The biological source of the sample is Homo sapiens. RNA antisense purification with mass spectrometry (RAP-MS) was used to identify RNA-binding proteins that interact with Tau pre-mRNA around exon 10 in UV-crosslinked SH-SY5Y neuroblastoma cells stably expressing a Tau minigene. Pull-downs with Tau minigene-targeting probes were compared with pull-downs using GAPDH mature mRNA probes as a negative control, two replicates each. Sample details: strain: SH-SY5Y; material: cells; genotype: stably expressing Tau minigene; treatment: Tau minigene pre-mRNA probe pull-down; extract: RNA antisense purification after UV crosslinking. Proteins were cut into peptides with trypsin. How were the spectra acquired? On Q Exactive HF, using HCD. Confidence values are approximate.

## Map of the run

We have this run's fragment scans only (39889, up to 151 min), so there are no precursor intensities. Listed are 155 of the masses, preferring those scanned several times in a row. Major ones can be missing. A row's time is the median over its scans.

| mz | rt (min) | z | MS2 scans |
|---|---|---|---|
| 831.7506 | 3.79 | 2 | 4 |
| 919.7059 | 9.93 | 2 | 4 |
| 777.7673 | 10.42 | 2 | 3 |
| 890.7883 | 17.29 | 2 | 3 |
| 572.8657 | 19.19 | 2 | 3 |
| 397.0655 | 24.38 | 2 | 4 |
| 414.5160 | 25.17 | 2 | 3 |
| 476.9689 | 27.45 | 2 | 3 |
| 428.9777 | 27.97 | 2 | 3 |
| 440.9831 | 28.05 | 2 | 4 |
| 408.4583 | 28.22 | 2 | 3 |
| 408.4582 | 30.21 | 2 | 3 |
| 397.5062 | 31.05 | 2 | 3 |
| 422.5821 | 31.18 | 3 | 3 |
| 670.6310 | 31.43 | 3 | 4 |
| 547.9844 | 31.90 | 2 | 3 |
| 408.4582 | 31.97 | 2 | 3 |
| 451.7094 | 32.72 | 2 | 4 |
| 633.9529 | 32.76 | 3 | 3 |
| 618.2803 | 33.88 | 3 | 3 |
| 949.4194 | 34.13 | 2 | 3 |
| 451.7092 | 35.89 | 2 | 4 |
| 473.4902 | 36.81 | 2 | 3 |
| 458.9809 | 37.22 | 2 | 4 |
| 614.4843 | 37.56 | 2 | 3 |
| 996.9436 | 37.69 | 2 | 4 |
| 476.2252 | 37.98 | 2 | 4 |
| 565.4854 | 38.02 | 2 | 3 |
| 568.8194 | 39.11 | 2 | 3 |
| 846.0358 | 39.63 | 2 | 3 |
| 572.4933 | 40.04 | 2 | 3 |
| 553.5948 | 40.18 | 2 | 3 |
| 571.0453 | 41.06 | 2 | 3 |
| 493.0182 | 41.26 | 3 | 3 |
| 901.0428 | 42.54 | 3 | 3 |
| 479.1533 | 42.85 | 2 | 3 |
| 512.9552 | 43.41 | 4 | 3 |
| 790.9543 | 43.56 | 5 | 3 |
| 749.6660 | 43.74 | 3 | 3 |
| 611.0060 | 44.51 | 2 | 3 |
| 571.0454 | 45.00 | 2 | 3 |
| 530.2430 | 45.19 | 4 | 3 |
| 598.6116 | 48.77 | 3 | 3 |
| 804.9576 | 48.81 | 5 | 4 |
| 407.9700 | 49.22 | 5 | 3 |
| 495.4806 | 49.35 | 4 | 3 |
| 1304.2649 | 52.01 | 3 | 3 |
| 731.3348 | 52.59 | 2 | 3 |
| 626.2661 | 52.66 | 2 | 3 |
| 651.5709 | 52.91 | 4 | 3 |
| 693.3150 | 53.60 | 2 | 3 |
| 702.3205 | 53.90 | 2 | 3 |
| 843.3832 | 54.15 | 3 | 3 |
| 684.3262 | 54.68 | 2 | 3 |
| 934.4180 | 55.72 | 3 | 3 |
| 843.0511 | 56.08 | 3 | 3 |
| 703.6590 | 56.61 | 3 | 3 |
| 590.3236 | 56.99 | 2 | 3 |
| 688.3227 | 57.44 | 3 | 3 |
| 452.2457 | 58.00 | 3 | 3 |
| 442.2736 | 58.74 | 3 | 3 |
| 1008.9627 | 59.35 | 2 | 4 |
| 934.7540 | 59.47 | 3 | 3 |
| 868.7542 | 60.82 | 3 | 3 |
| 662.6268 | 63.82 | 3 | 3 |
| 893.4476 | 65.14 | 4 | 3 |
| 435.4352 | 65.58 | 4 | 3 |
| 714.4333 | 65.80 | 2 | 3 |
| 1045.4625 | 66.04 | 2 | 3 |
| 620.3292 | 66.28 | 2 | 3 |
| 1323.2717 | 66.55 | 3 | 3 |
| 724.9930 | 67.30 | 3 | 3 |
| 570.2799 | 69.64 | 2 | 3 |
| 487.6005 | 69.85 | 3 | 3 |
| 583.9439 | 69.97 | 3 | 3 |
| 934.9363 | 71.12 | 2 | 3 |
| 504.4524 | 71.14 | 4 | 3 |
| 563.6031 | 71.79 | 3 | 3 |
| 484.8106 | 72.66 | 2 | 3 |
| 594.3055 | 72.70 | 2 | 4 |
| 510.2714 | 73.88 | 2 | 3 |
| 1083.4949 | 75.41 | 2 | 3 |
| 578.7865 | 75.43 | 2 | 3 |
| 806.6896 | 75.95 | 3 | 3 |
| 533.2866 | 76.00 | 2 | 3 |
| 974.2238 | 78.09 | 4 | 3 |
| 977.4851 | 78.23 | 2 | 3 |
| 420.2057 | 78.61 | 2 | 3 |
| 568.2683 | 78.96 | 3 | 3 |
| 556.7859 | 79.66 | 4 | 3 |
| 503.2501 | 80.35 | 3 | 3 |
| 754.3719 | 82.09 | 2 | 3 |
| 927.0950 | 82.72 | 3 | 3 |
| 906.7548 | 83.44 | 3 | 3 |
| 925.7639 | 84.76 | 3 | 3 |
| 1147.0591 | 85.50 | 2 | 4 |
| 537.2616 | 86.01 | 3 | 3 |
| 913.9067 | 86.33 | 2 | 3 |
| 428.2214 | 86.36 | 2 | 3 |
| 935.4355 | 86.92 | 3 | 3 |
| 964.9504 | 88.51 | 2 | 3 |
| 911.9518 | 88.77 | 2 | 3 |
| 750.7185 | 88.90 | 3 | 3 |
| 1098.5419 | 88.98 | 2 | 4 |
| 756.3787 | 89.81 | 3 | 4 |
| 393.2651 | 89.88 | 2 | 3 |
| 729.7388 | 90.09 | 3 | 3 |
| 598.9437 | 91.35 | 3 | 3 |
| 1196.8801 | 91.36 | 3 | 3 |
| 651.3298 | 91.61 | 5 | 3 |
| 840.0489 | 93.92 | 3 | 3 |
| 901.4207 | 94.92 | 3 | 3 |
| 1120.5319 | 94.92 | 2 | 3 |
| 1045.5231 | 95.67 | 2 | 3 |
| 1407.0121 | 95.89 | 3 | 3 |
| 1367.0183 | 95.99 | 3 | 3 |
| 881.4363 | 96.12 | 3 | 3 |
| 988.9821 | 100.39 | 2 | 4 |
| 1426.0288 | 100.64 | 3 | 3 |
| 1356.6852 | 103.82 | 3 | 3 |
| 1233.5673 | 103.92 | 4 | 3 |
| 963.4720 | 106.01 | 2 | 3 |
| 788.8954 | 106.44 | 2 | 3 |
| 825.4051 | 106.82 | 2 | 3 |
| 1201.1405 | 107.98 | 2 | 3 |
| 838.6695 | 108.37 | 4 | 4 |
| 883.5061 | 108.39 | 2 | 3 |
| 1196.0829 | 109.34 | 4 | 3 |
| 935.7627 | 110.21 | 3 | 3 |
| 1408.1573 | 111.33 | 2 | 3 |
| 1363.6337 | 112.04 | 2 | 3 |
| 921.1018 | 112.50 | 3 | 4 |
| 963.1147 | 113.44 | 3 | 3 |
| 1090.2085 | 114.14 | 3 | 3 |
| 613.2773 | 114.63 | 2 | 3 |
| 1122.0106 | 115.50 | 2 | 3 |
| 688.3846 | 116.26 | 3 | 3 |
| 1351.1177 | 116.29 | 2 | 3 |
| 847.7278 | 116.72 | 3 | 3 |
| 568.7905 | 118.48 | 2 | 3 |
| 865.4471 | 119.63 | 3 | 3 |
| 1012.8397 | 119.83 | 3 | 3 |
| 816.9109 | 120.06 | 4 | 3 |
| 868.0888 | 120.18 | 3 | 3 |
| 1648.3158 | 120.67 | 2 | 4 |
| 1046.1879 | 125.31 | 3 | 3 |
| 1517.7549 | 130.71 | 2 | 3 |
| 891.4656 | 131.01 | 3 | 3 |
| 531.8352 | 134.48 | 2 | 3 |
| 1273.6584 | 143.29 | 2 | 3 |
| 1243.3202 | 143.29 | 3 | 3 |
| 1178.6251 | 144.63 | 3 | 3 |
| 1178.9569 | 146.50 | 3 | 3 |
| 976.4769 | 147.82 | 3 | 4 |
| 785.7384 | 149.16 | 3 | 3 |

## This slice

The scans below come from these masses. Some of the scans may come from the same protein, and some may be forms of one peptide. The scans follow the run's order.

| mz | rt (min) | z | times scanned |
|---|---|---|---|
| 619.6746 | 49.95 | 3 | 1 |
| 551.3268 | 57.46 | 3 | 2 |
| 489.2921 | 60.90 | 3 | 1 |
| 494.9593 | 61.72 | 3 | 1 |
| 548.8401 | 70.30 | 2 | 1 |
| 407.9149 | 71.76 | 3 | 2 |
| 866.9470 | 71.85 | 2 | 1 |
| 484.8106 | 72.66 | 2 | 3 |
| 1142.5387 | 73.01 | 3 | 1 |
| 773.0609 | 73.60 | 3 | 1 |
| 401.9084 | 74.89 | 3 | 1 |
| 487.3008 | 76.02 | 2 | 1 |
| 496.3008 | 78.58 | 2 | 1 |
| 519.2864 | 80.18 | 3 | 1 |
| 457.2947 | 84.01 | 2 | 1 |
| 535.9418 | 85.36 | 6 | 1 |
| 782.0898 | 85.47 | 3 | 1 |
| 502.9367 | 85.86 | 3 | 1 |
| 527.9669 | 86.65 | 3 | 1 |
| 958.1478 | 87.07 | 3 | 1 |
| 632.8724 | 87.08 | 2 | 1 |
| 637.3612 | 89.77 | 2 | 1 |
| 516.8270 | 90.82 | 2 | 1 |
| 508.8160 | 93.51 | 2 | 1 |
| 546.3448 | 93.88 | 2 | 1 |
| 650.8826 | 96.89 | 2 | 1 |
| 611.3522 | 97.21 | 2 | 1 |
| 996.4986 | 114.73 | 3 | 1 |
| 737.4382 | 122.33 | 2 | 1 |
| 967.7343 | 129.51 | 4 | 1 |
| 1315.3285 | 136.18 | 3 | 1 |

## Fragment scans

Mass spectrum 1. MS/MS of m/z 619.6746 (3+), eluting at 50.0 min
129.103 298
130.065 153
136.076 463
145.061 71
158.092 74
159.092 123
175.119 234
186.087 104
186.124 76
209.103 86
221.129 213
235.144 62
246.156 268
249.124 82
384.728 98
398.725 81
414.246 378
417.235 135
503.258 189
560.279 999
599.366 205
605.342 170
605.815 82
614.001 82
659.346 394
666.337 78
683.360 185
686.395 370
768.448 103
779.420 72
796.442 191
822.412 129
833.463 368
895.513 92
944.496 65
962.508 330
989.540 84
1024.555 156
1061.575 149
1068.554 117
Peak identities: 175.119 [y(1)], 246.156 [y(2)], 414.246 [y(4)], 599.366 [y(6)], 686.395 [y(7)], 833.463 [y(8)], 417.235 [y(8)^2+], 962.508 [y(9)], 1061.575 [y(10)], 683.360 [b(7)], 796.442 [b(8)], 398.725 [b(8)^2+], 895.513 [b(9)], 1024.555 [b(10)], 158.092 [y(1)-NH3], 944.496 [y(9)-H2O], 666.337 [b(7)-NH3], 779.420 [b(8)-NH3], 768.448 [a(8)], 614.001 [precursor-NH3^3+], 145.061 [SG internal], 186.124 [GK internal]
Match: GRPSGK(carb)GIVEFSGKPAAR
Certainty: 0.80
Not ruled out: (carb)-GRPSGKGIVEFSGKPAAR [0.10]
These differ only in where the modification sits.
From: Non-POU domain-containing octamer-binding protein (NONO, Q15233)

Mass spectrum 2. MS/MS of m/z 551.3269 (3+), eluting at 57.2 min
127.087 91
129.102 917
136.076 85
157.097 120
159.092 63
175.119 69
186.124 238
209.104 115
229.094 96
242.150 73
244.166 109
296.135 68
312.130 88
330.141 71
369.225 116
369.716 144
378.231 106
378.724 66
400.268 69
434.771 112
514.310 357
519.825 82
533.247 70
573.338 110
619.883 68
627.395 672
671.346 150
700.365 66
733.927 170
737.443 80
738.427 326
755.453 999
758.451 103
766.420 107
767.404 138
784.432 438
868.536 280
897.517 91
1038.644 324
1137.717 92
Peak identities: 244.166 [y(2)], 400.268 [y(3)], 514.310 [y(4)], 627.395 [y(5)], 755.453 [y(6)], 378.231 [y(6)^2+], 868.536 [y(7)], 434.771 [y(7)^2+], 1038.644 [y(9)], 519.825 [y(9)^2+], 1137.717 [y(10)], 619.883 [y(11)^2+], 733.927 [y(13)^2+], 186.124 [b(2)], 671.346 [b(7)], 784.432 [b(8)], 897.517 [b(9)], 129.102 [y(1)-H2O], 738.427 [y(6)-NH3], 369.716 [y(6)-NH3^2+], 766.420 [b(8)-H2O], 767.404 [b(8)-NH3], 157.097 [VG internal], 229.094 [NN internal], 242.150 [IQ internal], 312.130 [NNT-H2O internal], 330.141 [NNT internal]
Match: GKNNTVGLIQLNRPK
Certainty: 0.99
From: Enoyl-CoA hydratase, mitochondrial (ECHS1, P30084)

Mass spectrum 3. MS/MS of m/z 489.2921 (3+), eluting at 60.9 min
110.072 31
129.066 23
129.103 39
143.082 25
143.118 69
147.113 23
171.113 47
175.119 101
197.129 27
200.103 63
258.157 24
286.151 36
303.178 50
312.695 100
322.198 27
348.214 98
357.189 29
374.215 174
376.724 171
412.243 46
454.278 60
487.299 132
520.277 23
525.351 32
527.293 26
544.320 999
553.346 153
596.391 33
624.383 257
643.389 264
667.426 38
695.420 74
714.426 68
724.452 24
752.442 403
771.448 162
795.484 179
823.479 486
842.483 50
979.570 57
Peak identities: 175.119 [y(1)], 303.178 [y(2)], 374.215 [y(3)], 487.299 [y(4)], 544.320 [y(5)], 643.389 [y(6)], 322.198 [y(6)^2+], 714.426 [y(7)], 771.448 [y(8)], 842.483 [y(9)], 258.157 [b(2)], 454.278 [b(4)], 553.346 [b(5)], 624.383 [b(6)], 312.695 [b(6)^2+], 695.420 [b(7)], 348.214 [b(7)^2+], 752.442 [b(8)], 376.724 [b(8)^2+], 823.479 [b(9)], 412.243 [b(9)^2+], 979.570 [b(11)], 286.151 [y(2)-NH3], 357.189 [y(3)-NH3], 527.293 [y(5)-NH3], 525.351 [a(5)], 596.391 [a(6)], 667.426 [a(7)], 795.484 [a(9)], 129.066 [AG internal], 143.082 [AA internal], 143.118 [VA-CO internal], 171.113 [VA internal], 197.129 [PV internal], 200.103 [AQ internal]
Match: TRPVVAAGAVGLAQR
Certainty: 0.99
From: Medium-chain specific acyl-CoA dehydrogenase, mitochondrial (ACADM, P11310)

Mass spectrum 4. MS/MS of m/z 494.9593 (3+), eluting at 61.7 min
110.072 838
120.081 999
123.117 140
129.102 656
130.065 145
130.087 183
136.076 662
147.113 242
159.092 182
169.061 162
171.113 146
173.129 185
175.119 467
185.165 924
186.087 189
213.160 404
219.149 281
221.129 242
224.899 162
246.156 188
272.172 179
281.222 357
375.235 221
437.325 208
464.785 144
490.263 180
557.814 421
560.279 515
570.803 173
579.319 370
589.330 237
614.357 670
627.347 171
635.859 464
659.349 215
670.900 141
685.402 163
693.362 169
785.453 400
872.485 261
Peak identities: 175.119 [y(1)], 272.172 [y(2)], 685.402 [y(5)], 579.319 [y(10)^2+], 635.859 [y(11)^2+], 213.160 [b(2)], 570.803 [y(10)-NH3^2+], 627.347 [y(11)-NH3^2+], 185.165 [a(2)]
Match: VLLGETGKEK(carb)LPR
Certainty: 0.35
Not ruled out: something unlisted [0.65]
From: Small ribosomal subunit protein uS17 (RPS11, P62280), if the peptide is right

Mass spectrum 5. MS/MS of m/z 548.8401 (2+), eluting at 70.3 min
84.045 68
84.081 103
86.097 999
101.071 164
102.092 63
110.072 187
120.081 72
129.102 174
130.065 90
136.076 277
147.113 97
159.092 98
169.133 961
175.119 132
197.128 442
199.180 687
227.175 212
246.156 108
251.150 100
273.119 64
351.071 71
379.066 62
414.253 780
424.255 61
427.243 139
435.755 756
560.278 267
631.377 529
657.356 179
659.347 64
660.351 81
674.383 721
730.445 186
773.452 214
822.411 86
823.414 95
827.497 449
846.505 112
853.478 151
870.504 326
Peak identities: 147.113 [y(1)], 674.383 [y(6)], 773.452 [y(7)], 870.504 [y(8)], 435.755 [y(8)^2+], 227.175 [b(2)], 129.102 [y(1)-H2O], 657.356 [y(6)-NH3], 853.478 [y(8)-NH3], 427.243 [y(8)-NH3^2+], 199.180 [a(2)], 169.133 [PV-CO internal], 197.128 [PV internal], 424.255 [PVGGI internal], 84.045 [E-H2O immonium], 84.081 [K-NH3 immonium], 86.097 [L/I immonium]
Match: ILPVGGIK(carb)EK
Certainty: 0.40
Not ruled out: something unlisted [0.60]
From: Lon protease homolog, mitochondrial (LONP1, P36776), if the peptide is right

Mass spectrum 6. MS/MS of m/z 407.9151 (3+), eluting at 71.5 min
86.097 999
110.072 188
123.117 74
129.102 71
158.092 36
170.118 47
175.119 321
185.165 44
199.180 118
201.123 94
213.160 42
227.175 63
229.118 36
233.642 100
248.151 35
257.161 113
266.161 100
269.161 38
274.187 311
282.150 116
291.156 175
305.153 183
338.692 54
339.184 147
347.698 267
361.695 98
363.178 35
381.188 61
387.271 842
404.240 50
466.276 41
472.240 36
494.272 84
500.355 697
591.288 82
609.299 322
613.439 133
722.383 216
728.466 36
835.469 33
Peak identities: 175.119 [y(1)], 274.187 [y(2)], 387.271 [y(3)], 500.355 [y(4)], 613.439 [y(5)], 728.466 [y(6)], 266.161 [b(2)], 381.188 [b(3)], 494.272 [b(4)], 609.299 [b(5)], 305.153 [b(5)^2+], 722.383 [b(6)], 361.695 [b(6)^2+], 835.469 [b(7)], 158.092 [y(1)-NH3], 257.161 [y(2)-NH3], 248.151 [b(2)-H2O], 363.178 [b(3)-H2O], 591.288 [b(5)-H2O], 466.276 [a(4)], 185.165 [IV-CO internal], 199.180 [IL-CO internal], 201.123 [DI-CO internal], 213.160 [IV internal], 227.175 [IL internal], 229.118 [DI internal], 472.240 [KDID internal], 86.097 [L/I immonium], 110.072 [H immonium]
Match: HKDIDILIVR
Certainty: 0.99
From: Isocitrate dehydrogenase [NAD] subunit gamma, mitochondrial (IDH3G, P51553)

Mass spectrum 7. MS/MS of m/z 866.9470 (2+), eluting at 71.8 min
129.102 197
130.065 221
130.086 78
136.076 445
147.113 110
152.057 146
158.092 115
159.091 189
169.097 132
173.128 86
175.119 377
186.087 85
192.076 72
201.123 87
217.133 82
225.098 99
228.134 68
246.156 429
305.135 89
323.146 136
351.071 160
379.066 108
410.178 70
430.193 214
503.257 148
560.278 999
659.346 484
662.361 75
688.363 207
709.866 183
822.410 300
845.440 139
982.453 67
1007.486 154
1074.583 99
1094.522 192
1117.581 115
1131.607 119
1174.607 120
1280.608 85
Peak identities: nothing assigned
Match: no reliable match

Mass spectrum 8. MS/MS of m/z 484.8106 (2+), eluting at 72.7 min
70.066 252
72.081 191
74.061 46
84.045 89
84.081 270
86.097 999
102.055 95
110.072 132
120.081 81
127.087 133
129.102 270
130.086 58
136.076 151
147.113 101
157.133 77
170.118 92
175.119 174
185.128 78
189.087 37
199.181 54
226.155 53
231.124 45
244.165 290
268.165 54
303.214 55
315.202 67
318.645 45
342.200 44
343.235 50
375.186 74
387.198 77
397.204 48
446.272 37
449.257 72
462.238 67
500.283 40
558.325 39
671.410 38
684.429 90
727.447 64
Peak identities: 147.113 [y(1)], 244.165 [y(2)], 343.235 [y(3)], 684.429 [y(6)], 129.102 [y(1)-H2O], 130.086 [y(1)-NH3], 226.155 [y(2)-H2O], 268.165 [b(2)-NH3], 397.204 [b(3)-NH3], 342.200 [ELV internal], 70.066 [P immonium], 72.081 [V immonium], 84.045 [E-H2O immonium], 84.081 [K-NH3 immonium], 86.097 [L/I immonium], 102.055 [E immonium]
Match: LK(carb)ELVVPK
Certainty: 0.65
Not ruled out: (carb)-LKELVVPK [0.25]
These differ only in where the modification sits.
From: Lon protease homolog, mitochondrial (LONP1, P36776)

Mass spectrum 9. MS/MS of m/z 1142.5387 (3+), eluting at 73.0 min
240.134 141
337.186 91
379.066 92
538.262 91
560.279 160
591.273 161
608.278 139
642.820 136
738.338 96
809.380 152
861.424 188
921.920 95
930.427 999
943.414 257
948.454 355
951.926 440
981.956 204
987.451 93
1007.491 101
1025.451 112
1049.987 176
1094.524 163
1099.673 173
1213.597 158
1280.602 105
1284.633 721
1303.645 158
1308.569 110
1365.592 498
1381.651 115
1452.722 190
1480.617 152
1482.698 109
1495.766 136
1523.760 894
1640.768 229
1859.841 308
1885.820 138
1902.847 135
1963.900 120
Peak identities: 591.273 [y(6)], 738.338 [y(7)], 809.380 [y(8)], 1025.451 [y(10)], 1308.569 [y(13)], 1365.592 [y(14)], 1480.617 [y(15)], 1902.847 [y(19)], 951.926 [y(19)^2+], 987.451 [y(20)^2+], 1094.524 [y(34)^3+], 608.278 [b(6)], 861.424 [b(9)], 948.454 [b(10)], 1213.597 [b(13)], 1284.633 [b(14)], 642.820 [b(14)^2+], 1452.722 [b(16)], 1523.760 [b(17)], 1885.820 [y(19)-NH3], 943.414 [y(19)-NH3^2+], 1495.766 [a(17)], 240.134 [PAA internal], 337.186 [PPAA internal], 538.262 [PGPK(carb)D internal]
Match: GSTHPQPGVSPPAAPAAPGPK(carb)DGPGETDAFGNSEGK
Certainty: 0.40
Not ruled out: something unlisted [0.60]
From: Glutaminase kidney isoform, mitochondrial (GLS, O94925), if the peptide is right

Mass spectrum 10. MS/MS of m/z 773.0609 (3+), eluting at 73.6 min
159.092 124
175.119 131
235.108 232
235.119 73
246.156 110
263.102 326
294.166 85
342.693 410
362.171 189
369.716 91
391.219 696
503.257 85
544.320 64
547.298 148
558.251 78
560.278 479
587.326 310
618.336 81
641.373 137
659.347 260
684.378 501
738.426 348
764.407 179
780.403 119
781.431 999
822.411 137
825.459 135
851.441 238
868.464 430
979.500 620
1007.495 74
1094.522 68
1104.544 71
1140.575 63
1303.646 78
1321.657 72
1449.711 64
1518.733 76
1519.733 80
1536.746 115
Peak identities: 175.119 [y(1)], 587.326 [y(5)], 294.166 [y(5)^2+], 684.378 [y(6)], 342.693 [y(6)^2+], 781.431 [y(7)], 391.219 [y(7)^2+], 868.464 [y(8)], 1140.575 [y(11)], 263.102 [b(2)], 362.171 [b(3)], 780.403 [b(7)], 851.441 [b(8)], 979.500 [b(9)], 1321.657 [b(13)], 1449.711 [b(14)], 1536.746 [b(15)], 764.407 [y(7)-NH3], 1303.646 [b(13)-H2O], 1518.733 [b(15)-H2O], 235.108 [a(2)], 235.119 [PH internal], 547.298 [PHLAQ internal], 558.251 [PTGSQS internal], 1519.733 [b(15)-H2O 13C]
Match: DFVAPHLAQPTGSQSPPPGSK(carb)R
Certainty: 0.90
From: FAST kinase domain-containing protein 4 (TBRG4, Q969Z0)

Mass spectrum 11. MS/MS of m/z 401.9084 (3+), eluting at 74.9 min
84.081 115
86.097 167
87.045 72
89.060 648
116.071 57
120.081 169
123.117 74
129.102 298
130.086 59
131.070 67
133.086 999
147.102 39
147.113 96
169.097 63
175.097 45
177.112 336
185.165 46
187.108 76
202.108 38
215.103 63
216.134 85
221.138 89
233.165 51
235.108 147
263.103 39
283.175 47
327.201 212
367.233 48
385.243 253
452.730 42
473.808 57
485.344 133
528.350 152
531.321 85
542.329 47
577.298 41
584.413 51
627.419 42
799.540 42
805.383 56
Peak identities: 147.113 [y(1)], 485.344 [y(4)], 584.413 [y(5)], 799.540 [y(7)], 473.808 [y(8)^2+], 531.321 [y(9)^2+], 129.102 [y(1)-H2O], 130.086 [y(1)-NH3], 84.081 [K-NH3 immonium], 86.097 [L/I immonium], 120.081 [F immonium]
Match: (carb)-VDFSKVPKLK
Certainty: 0.25
Not ruled out: VDFSKVPK(carb)LK [0.10]; something unlisted [0.65]
These differ only in where the modification sits.
From: Acetyl-CoA acetyltransferase, mitochondrial (ACAT1, P24752), if the peptide is right

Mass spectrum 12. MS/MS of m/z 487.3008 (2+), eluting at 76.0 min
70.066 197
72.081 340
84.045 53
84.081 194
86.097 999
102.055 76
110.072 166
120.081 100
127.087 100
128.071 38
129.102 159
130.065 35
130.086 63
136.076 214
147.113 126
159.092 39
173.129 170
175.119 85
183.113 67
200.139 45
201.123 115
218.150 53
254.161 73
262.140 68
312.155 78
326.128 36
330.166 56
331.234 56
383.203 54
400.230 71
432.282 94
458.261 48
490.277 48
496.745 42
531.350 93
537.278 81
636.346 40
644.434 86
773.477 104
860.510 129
Peak identities: 147.113 [y(1)], 218.150 [y(2)], 331.234 [y(3)], 432.282 [y(4)], 531.350 [y(5)], 644.434 [y(6)], 773.477 [y(7)], 860.510 [y(8)], 201.123 [b(2)], 330.166 [b(3)], 129.102 [y(1)-H2O], 130.086 [y(1)-NH3], 200.139 [y(2)-H2O], 183.113 [b(2)-H2O], 312.155 [b(3)-H2O], 173.129 [a(2)], 72.081 [V immonium], 84.045 [E-H2O immonium], 84.081 [K-NH3 immonium], 86.097 [L/I immonium], 102.055 [E immonium]
Match: LSEIVTLAK
Certainty: 0.99
From: Succinate--CoA ligase [ADP-forming] subunit beta, mitochondrial (SUCLA2, Q9P2R7)

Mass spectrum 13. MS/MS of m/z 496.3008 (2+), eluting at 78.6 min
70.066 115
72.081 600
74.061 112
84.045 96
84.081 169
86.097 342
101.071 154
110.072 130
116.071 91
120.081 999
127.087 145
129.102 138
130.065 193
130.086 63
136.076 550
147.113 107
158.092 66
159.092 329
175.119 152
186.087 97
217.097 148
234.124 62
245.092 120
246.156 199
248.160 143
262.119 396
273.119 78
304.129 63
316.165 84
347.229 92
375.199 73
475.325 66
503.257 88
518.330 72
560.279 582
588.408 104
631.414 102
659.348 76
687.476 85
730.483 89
Peak identities: 147.113 [y(1)], 248.160 [y(2)], 347.229 [y(3)], 518.330 [y(4)], 631.414 [y(5)], 730.483 [y(6)], 262.119 [b(2)], 129.102 [y(1)-H2O], 130.086 [y(1)-NH3], 245.092 [b(2)-NH3], 234.124 [a(2)], 72.081 [V immonium], 74.061 [T immonium], 84.081 [K-NH3 immonium], 86.097 [L/I immonium], 120.081 [F immonium]
Match: FNVLK(carb)VTK
Certainty: 0.90
From: Small ribosomal subunit protein uS17 (RPS11, P62280)

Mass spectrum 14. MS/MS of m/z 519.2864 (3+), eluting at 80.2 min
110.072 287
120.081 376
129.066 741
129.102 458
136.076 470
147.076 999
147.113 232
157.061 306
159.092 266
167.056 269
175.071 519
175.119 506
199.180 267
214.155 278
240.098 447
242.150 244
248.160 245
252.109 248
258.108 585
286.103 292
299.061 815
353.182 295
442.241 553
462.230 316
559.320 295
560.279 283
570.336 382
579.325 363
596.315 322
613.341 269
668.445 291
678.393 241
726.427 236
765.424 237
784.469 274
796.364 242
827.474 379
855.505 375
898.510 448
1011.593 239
Peak identities: 147.113 [y(1)], 248.160 [y(2)], 442.241 [y(4)], 613.341 [y(5)], 726.427 [y(6)], 827.474 [y(7)], 898.510 [y(8)], 1011.593 [y(9)], 175.071 [b(2)], 129.102 [y(1)-H2O], 596.315 [y(5)-NH3], 157.061 [b(2)-H2O], 286.103 [b(3)-H2O], 147.076 [a(2)], 110.072 [H immonium]
Match: SSEQILATLK(carb)GHTK
Certainty: 0.90
From: Pre-mRNA-processing factor 19 (PRPF19, Q9UMS4)

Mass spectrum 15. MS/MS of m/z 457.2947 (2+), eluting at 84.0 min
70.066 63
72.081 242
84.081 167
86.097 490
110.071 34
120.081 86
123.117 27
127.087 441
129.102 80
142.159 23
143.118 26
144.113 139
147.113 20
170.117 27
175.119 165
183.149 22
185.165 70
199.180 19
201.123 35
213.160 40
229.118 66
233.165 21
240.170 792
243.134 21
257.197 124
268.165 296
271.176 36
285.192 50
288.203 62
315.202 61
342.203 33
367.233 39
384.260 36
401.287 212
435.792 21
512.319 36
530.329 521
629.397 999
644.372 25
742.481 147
Peak identities: 175.119 [y(1)], 288.203 [y(2)], 401.287 [y(3)], 530.329 [y(4)], 629.397 [y(5)], 315.202 [y(5)^2+], 742.481 [y(6)], 285.192 [b(2)], 384.260 [b(3)], 271.176 [y(2)-NH3], 512.319 [y(4)-H2O], 268.165 [b(2)-NH3], 367.233 [b(3)-NH3], 144.113 [a(1)], 257.197 [a(2)], 185.165 [LV-CO internal], 201.123 [VE-CO internal], 213.160 [LV internal], 229.118 [VE internal], 243.134 [EL internal], 342.203 [LVE internal], 72.081 [V immonium], 86.097 [L/I immonium]
Match: K(carb)LVELLR
Certainty: 0.90
From: Lon protease homolog, mitochondrial (LONP1, P36776) (or a close relative)

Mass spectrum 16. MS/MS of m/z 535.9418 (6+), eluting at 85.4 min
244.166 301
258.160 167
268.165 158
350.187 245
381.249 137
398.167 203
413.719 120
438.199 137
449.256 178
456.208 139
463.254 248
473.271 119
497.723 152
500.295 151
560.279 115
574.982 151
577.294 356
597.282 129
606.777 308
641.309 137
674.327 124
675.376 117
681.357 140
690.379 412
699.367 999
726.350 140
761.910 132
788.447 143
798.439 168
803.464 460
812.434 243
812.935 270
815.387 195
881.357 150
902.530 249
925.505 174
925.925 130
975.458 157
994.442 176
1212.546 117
Peak identities: 244.166 [y(2)], 473.271 [y(5)], 699.367 [y(7)], 350.187 [y(7)^2+], 798.439 [y(8)], 761.910 [y(14)^2+], 812.434 [y(15)^2+], 574.982 [y(16)^3+], 815.387 [b(7)], 1212.546 [b(11)], 606.777 [b(11)^2+], 681.357 [y(7)-H2O], 398.167 [PAND internal], 456.208 [PEGAT internal], 812.935 [y(15)^2+ 13C]
Match: AFLM(ox)QHAPANDYLVTSHIHLHVPEGATPK
Certainty: 0.90
From: Lon protease homolog, mitochondrial (LONP1, P36776)

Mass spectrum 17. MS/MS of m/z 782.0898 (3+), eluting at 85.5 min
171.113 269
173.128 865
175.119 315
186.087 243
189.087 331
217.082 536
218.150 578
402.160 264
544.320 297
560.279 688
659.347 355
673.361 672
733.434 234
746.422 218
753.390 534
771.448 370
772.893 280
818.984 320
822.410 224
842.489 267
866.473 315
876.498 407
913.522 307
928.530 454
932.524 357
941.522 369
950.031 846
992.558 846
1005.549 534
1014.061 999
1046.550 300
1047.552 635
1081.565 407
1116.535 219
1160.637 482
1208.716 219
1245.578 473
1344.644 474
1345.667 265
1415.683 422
Against scan 3, this peptide measures about 878.39 Da heavier. Shared peaks include that scan's y(1), y(5), y(8) and y(9).
Peak identities: 175.119 [y(1)], 544.320 [y(5)], 771.448 [y(8)], 842.489 [y(9)], 913.522 [y(10)], 1208.716 [y(13)], 733.434 [y(15)^2+], 818.984 [y(16)^2+], 876.498 [y(17)^2+], 950.031 [y(18)^2+], 1014.061 [y(20)^2+], 171.113 [b(2)], 941.522 [y(18)-NH3^2+], 1005.549 [y(20)-NH3^2+]
Match: VAM(ox)GAFDK(carb)TRPVVAAGAVGLAQR
Certainty: 0.90
From: Medium-chain specific acyl-CoA dehydrogenase, mitochondrial (ACADM, P11310)

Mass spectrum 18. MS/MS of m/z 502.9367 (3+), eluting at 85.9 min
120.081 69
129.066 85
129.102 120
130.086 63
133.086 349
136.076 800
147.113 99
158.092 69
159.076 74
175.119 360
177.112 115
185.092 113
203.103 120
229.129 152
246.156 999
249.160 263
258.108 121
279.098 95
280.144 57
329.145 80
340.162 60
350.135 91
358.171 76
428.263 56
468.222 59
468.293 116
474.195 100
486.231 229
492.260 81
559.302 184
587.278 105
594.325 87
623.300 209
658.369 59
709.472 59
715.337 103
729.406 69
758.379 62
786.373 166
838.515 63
Peak identities: nothing assigned
Match: not identified

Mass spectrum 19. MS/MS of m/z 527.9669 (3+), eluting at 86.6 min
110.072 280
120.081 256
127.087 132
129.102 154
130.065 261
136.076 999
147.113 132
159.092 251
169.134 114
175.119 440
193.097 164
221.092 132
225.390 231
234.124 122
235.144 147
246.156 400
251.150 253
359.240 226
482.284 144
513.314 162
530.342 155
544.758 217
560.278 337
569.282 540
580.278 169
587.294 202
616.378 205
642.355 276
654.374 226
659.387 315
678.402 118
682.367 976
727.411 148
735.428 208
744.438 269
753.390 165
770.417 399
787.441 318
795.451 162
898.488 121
Peak identities: 175.119 [y(1)], 246.156 [y(2)], 359.240 [y(3)], 530.342 [y(4)], 659.387 [y(5)], 787.441 [y(6)], 251.150 [b(2)], 569.282 [b(5)], 682.367 [b(6)], 795.451 [b(7)], 513.314 [y(4)-NH3], 642.355 [y(5)-NH3], 770.417 [y(6)-NH3], 654.374 [a(6)], 110.072 [H immonium], 120.081 [F immonium]
Match: IHNFGLIQEK(carb)LAR
Certainty: 0.90
From: Very long-chain specific acyl-CoA dehydrogenase, mitochondrial (ACADVL, P49748)

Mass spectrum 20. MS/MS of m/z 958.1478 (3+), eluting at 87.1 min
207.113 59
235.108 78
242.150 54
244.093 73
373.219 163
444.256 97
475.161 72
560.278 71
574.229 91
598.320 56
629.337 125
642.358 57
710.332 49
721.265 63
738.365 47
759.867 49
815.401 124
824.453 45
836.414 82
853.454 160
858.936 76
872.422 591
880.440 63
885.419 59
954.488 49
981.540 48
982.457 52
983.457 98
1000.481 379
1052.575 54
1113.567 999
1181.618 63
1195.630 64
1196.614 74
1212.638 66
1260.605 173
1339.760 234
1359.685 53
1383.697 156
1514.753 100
Peak identities: 373.219 [y(3)], 444.256 [y(4)], 629.337 [y(6)], 815.401 [y(8)], 872.422 [y(9)], 1000.481 [y(10)], 1113.567 [y(11)], 1212.638 [y(12)], 1383.697 [y(14)], 242.150 [b(3)], 824.453 [b(8)], 1195.630 [b(11)], 598.320 [b(11)^2+], 880.440 [b(16)^2+], 983.457 [y(10)-NH3], 207.113 [AY-CO internal], 235.108 [AY internal], 244.093 [GGE internal]
Match: AGIPKEEVK(carb)EAYMGNVLQGGEGQAPTR
Certainty: 0.85
Not ruled out: AGIPK(carb)EEVKEAYMGNVLQGGEGQAPTR [0.05]
These differ only in where the modification sits.
From: Acetyl-CoA acetyltransferase, mitochondrial (ACAT1, P24752)

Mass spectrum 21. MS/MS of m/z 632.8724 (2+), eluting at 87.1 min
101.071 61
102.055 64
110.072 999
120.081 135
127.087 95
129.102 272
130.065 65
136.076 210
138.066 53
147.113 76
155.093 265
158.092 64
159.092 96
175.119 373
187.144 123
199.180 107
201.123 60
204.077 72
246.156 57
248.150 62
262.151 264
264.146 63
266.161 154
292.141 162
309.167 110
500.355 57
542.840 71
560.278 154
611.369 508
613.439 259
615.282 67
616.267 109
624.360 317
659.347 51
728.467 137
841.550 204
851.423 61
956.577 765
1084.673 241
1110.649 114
Peak identities: nothing assigned
Match: unidentified

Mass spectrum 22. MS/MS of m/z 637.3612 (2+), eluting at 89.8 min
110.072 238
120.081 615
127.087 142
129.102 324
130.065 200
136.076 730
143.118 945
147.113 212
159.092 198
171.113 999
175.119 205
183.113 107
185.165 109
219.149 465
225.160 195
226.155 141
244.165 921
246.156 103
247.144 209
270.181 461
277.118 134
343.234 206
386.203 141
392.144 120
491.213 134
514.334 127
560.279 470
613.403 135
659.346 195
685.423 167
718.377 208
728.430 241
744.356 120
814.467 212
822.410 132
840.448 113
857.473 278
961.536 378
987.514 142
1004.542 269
Peak identities: 147.113 [y(1)], 244.165 [y(2)], 343.234 [y(3)], 514.334 [y(4)], 613.403 [y(5)], 728.430 [y(6)], 857.473 [y(7)], 1004.542 [y(8)], 171.113 [b(2)], 270.181 [b(3)], 129.102 [y(1)-H2O], 226.155 [y(2)-H2O], 840.448 [y(7)-NH3], 987.514 [y(8)-NH3], 143.118 [a(2)], 219.149 [VF-CO internal], 247.144 [VF internal], 277.118 [FE internal], 386.203 [DVK(carb) internal], 392.144 [FED internal], 491.213 [VFED internal], 120.081 [F immonium]
Match: GIVFEDVK(carb)VPK
Certainty: 0.90
From: Medium-chain specific acyl-CoA dehydrogenase, mitochondrial (ACADM, P11310)

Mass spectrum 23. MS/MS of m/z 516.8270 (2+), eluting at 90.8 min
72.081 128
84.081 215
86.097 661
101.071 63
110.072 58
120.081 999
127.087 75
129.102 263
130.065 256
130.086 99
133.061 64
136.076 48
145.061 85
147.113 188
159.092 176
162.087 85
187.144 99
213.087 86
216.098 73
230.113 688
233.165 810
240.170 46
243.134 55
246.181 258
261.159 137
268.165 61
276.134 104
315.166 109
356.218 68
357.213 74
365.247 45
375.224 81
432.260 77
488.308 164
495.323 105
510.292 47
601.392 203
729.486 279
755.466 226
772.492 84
Peak identities: 147.113 [y(1)], 246.181 [y(2)], 375.224 [y(3)], 488.308 [y(4)], 601.392 [y(5)], 772.492 [y(6)], 261.159 [b(2)], 432.260 [b(3)], 129.102 [y(1)-H2O], 130.086 [y(1)-NH3], 357.213 [y(3)-H2O], 755.466 [y(6)-NH3], 233.165 [a(2)], 243.134 [IE internal], 356.218 [IIE internal], 72.081 [V immonium], 84.081 [K-NH3 immonium], 86.097 [L/I immonium], 120.081 [F immonium]
Match: FIK(carb)IIEVK
Certainty: 0.90
From: Lon protease homolog, mitochondrial (LONP1, P36776)

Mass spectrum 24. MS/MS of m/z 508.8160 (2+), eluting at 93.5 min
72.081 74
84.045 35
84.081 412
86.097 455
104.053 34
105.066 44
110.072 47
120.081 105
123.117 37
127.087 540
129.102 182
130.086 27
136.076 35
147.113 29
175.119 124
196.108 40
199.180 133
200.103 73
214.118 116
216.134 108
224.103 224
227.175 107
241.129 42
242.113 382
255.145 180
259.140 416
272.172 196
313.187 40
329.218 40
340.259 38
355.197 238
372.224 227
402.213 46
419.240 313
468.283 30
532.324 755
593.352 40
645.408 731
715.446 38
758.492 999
Peak identities: 175.119 [y(1)], 272.172 [y(2)], 419.240 [y(3)], 532.324 [y(4)], 645.408 [y(5)], 758.492 [y(6)], 259.140 [b(2)], 372.224 [b(3)], 255.145 [y(2)-NH3], 402.213 [y(3)-NH3], 241.129 [b(2)-H2O], 242.113 [b(2)-NH3], 355.197 [b(3)-NH3], 468.283 [b(4)-NH3], 199.180 [LI-CO internal], 227.175 [LI internal], 340.259 [LIL internal], 86.097 [L/I immonium], 120.081 [F immonium]
Match: SK(carb)LILFPR
Certainty: 0.85
Not ruled out: (carb)-SKLILFPR [0.05]
These differ only in where the modification sits.
From: Large ribosomal subunit protein eL13 (RPL13, P26373)

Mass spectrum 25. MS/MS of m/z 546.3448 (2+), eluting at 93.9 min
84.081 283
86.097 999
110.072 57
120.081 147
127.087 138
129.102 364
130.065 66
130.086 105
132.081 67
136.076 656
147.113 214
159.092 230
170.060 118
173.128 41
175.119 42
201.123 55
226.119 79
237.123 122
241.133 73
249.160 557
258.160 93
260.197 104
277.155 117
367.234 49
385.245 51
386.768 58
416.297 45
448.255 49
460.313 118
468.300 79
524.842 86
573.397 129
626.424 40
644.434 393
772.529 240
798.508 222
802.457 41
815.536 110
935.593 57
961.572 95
Peak identities: nothing assigned
Match: unknown

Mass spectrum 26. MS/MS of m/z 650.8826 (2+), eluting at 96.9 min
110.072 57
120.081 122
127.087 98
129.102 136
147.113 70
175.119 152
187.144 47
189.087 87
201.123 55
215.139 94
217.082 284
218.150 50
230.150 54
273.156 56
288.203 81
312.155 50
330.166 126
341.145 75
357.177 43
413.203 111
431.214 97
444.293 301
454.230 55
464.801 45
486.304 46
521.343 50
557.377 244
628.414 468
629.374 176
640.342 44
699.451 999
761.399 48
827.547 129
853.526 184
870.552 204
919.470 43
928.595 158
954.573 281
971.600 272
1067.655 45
Peak identities: 175.119 [y(1)], 288.203 [y(2)], 444.293 [y(4)], 557.377 [y(5)], 628.414 [y(6)], 699.451 [y(7)], 870.552 [y(8)], 971.600 [y(9)], 486.304 [y(9)^2+], 217.082 [b(2)], 330.166 [b(3)], 431.214 [b(4)], 853.526 [y(8)-NH3], 954.573 [y(9)-NH3], 1067.655 [y(10)-NH3], 312.155 [b(3)-H2O], 413.203 [b(4)-H2O], 189.087 [a(2)], 187.144 [IT-CO internal], 215.139 [IT internal], 273.156 [TK(carb) internal]
Match: TDITK(carb)AALGVLR
Certainty: 0.90
From: NADPH:adrenodoxin oxidoreductase, mitochondrial (FDXR, P22570)

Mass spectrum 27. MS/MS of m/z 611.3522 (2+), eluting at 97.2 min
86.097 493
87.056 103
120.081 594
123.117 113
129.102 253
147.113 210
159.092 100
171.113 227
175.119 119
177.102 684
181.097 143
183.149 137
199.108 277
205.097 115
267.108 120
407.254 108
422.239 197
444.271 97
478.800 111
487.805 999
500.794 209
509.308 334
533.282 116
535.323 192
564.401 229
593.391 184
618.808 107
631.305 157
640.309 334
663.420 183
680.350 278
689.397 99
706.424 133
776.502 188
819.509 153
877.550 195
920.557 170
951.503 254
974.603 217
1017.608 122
Peak identities: 147.113 [y(1)], 422.239 [y(3)], 535.323 [y(4)], 706.424 [y(5)], 819.509 [y(6)], 920.557 [y(7)], 1017.608 [y(8)], 509.308 [y(8)^2+], 205.097 [b(2)], 129.102 [y(1)-H2O], 689.397 [y(5)-NH3], 500.794 [y(8)-NH3^2+], 177.102 [a(2)], 171.113 [PT-CO internal], 181.097 [PT-H2O internal], 199.108 [PT internal], 86.097 [L/I immonium], 120.081 [F immonium]
Match: GFPTIK(carb)IFQK
Certainty: 0.90
From: Protein disulfide-isomerase A6 (PDIA6, Q15084)

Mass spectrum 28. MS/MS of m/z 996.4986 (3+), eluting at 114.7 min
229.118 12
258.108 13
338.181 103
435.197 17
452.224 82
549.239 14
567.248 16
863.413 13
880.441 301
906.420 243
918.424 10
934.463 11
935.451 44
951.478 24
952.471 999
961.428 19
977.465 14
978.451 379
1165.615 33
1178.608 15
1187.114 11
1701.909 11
Peak identities: 1187.114 [y(21)^2+], 229.118 [b(2)], 1178.608 [y(21)-NH3^2+]
Match: VEEQEPELTSTPNFVVEVIKNDDGK(carb)K
Certainty: 0.10
Not ruled out: VEEQEPELTSTPNFVVEVIK(carb)NDDGKK [0.10]; VEEQEPELTSTPNFVVEVIKNDDGKK(carb) [0.05]; something unlisted [0.75]
These differ only in where the modification sits.
From: Complement component 1 Q subcomponent-binding protein, mitochondrial (C1QBP, Q07021), if the peptide is right

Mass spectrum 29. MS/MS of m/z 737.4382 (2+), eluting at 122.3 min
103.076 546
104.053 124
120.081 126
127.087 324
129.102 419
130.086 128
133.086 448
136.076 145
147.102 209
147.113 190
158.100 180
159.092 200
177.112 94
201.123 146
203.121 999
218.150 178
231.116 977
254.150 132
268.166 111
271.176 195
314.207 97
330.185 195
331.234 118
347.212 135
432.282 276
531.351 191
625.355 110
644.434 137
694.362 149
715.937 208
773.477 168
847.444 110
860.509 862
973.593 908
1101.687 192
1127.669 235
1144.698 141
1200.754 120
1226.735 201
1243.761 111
Compared with scan 12, the neutral mass is about 500.27 Da heavier. The peaks in common include scan 12's y(1), y(2), y(3), y(4), y(5), y(6), y(7) and y(8).
Peak identities: 147.113 [y(1)], 218.150 [y(2)], 331.234 [y(3)], 432.282 [y(4)], 531.351 [y(5)], 644.434 [y(6)], 773.477 [y(7)], 860.509 [y(8)], 973.593 [y(9)], 1144.698 [y(10)], 1243.761 [y(11)], 231.116 [b(2)], 330.185 [b(3)], 129.102 [y(1)-H2O], 130.086 [y(1)-NH3], 201.123 [y(2)-NH3], 314.207 [y(3)-NH3], 1127.669 [y(10)-NH3], 1226.735 [y(11)-NH3], 203.121 [a(2)], 271.176 [VK(carb) internal], 104.053 [M immonium]
Match: MVVK(carb)LSEIVTLAK
Certainty: 0.90
From: Succinate--CoA ligase [ADP-forming] subunit beta, mitochondrial (SUCLA2, Q9P2R7)

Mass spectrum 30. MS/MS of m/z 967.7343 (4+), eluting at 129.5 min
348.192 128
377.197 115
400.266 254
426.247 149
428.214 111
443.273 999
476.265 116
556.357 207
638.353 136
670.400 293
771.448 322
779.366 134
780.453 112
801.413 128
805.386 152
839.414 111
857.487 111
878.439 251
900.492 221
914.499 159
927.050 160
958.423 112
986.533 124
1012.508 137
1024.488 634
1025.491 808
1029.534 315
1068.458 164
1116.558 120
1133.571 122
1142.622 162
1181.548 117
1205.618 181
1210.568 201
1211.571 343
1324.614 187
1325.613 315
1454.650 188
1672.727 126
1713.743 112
Peak identities: 443.273 [y(3)], 556.357 [y(4)], 670.400 [y(5)], 771.448 [y(6)], 900.492 [y(7)], 1029.534 [y(8)], 1142.622 [y(9)], 428.214 [b(4)], 638.353 [b(6)], 801.413 [b(7)], 914.499 [b(8)], 1116.558 [b(10)], 426.247 [y(3)-NH3], 1012.508 [y(8)-NH3]
Match: VVDNPIYLSDMGAALTGAESHELQDVLEETNIPK(carb)R
Certainty: 0.40
Not ruled out: something unlisted [0.60]
From: Lon protease homolog, mitochondrial (LONP1, P36776), if the peptide is right

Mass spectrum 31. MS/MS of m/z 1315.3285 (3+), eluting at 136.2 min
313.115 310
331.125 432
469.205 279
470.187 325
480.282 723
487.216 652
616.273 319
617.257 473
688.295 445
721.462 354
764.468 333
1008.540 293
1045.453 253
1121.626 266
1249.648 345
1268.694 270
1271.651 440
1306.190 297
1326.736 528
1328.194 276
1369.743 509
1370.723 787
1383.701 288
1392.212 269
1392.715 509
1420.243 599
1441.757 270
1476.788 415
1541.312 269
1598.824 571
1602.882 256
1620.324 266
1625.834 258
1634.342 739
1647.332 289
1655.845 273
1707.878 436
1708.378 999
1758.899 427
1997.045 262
Peak identities: nothing assigned
Match: unknown

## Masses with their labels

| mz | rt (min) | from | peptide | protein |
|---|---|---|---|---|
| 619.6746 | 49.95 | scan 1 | GRPSGK(carb)GIVEFSGKPAAR (site uncertain) | NONO |
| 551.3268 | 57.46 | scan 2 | GKNNTVGLIQLNRPK | ECHS1 |
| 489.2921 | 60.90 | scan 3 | TRPVVAAGAVGLAQR | ACADM |
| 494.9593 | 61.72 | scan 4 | VLLGETGKEK(carb)LPR (only a guess) | RPS11, if the peptide is right |
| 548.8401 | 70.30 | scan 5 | ILPVGGIK(carb)EK (only a guess) | LONP1, if the peptide is right |
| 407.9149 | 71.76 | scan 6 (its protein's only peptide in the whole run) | HKDIDILIVR | IDH3G (rests on one peptide) |
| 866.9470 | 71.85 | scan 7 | unassigned | - |
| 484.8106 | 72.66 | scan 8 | LK(carb)ELVVPK (site uncertain) | LONP1 |
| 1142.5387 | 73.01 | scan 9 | GSTHPQPGVSPPAAPAAPGPK(carb)DGPGETDAFGNSEGK (only a guess) | GLS, if the peptide is right |
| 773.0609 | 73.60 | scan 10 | DFVAPHLAQPTGSQSPPPGSK(carb)R | TBRG4 |
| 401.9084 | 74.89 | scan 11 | (carb)-VDFSKVPKLK (only a guess) | ACAT1, if the peptide is right |
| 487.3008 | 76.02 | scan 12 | LSEIVTLAK | SUCLA2 |
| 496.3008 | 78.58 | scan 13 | FNVLK(carb)VTK | RPS11 |
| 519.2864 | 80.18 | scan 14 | SSEQILATLK(carb)GHTK | PRPF19 |
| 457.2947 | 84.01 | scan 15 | K(carb)LVELLR | LONP1 (or a close relative) |
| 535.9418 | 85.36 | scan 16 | AFLM(ox)QHAPANDYLVTSHIHLHVPEGATPK | LONP1 |
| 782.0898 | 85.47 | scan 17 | VAM(ox)GAFDK(carb)TRPVVAAGAVGLAQR | ACADM |
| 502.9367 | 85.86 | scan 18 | unassigned | - |
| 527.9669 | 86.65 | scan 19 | IHNFGLIQEK(carb)LAR | ACADVL |
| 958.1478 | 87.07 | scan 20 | AGIPKEEVK(carb)EAYMGNVLQGGEGQAPTR (site uncertain) | ACAT1 |
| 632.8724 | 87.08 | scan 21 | unassigned | - |
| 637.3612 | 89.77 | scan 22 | GIVFEDVK(carb)VPK | ACADM |
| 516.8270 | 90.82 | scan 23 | FIK(carb)IIEVK | LONP1 |
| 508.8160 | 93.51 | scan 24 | SK(carb)LILFPR (site uncertain) | RPL13 |
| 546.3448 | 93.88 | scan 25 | unassigned | - |
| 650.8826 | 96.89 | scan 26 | TDITK(carb)AALGVLR | FDXR |
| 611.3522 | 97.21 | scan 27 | GFPTIK(carb)IFQK | PDIA6 |
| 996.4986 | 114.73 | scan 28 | VEEQEPELTSTPNFVVEVIKNDDGK(carb)K (only a guess) | C1QBP, if the peptide is right |
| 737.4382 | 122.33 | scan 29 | MVVK(carb)LSEIVTLAK | SUCLA2 |
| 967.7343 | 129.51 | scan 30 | VVDNPIYLSDMGAALTGAESHELQDVLEETNIPK(carb)R (only a guess) | LONP1, if the peptide is right |
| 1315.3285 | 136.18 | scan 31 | unassigned | - |

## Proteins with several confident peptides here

- Scans 3, 17 and 22: 3 peptides of Medium-chain specific acyl-CoA dehydrogenase, mitochondrial (ACADM, P11310). These scans cover residues 249-259 and 272-294 of its 421 residues.
- Scans 8, 15, 16 and 23: 4 peptides of Lon protease homolog, mitochondrial (LONP1, P36776). These scans cover residues 138-145, 148-154, 425-432 and 823-851 of its 959 residues. 1 of the peptides could also come from a close relative. Scans 5 and 30 may belong here too.
- Scans 12 and 29: 2 peptides of Succinate--CoA ligase [ADP-forming] subunit beta, mitochondrial (SUCLA2, Q9P2R7). These scans cover residues 439-451 of its 463 residues.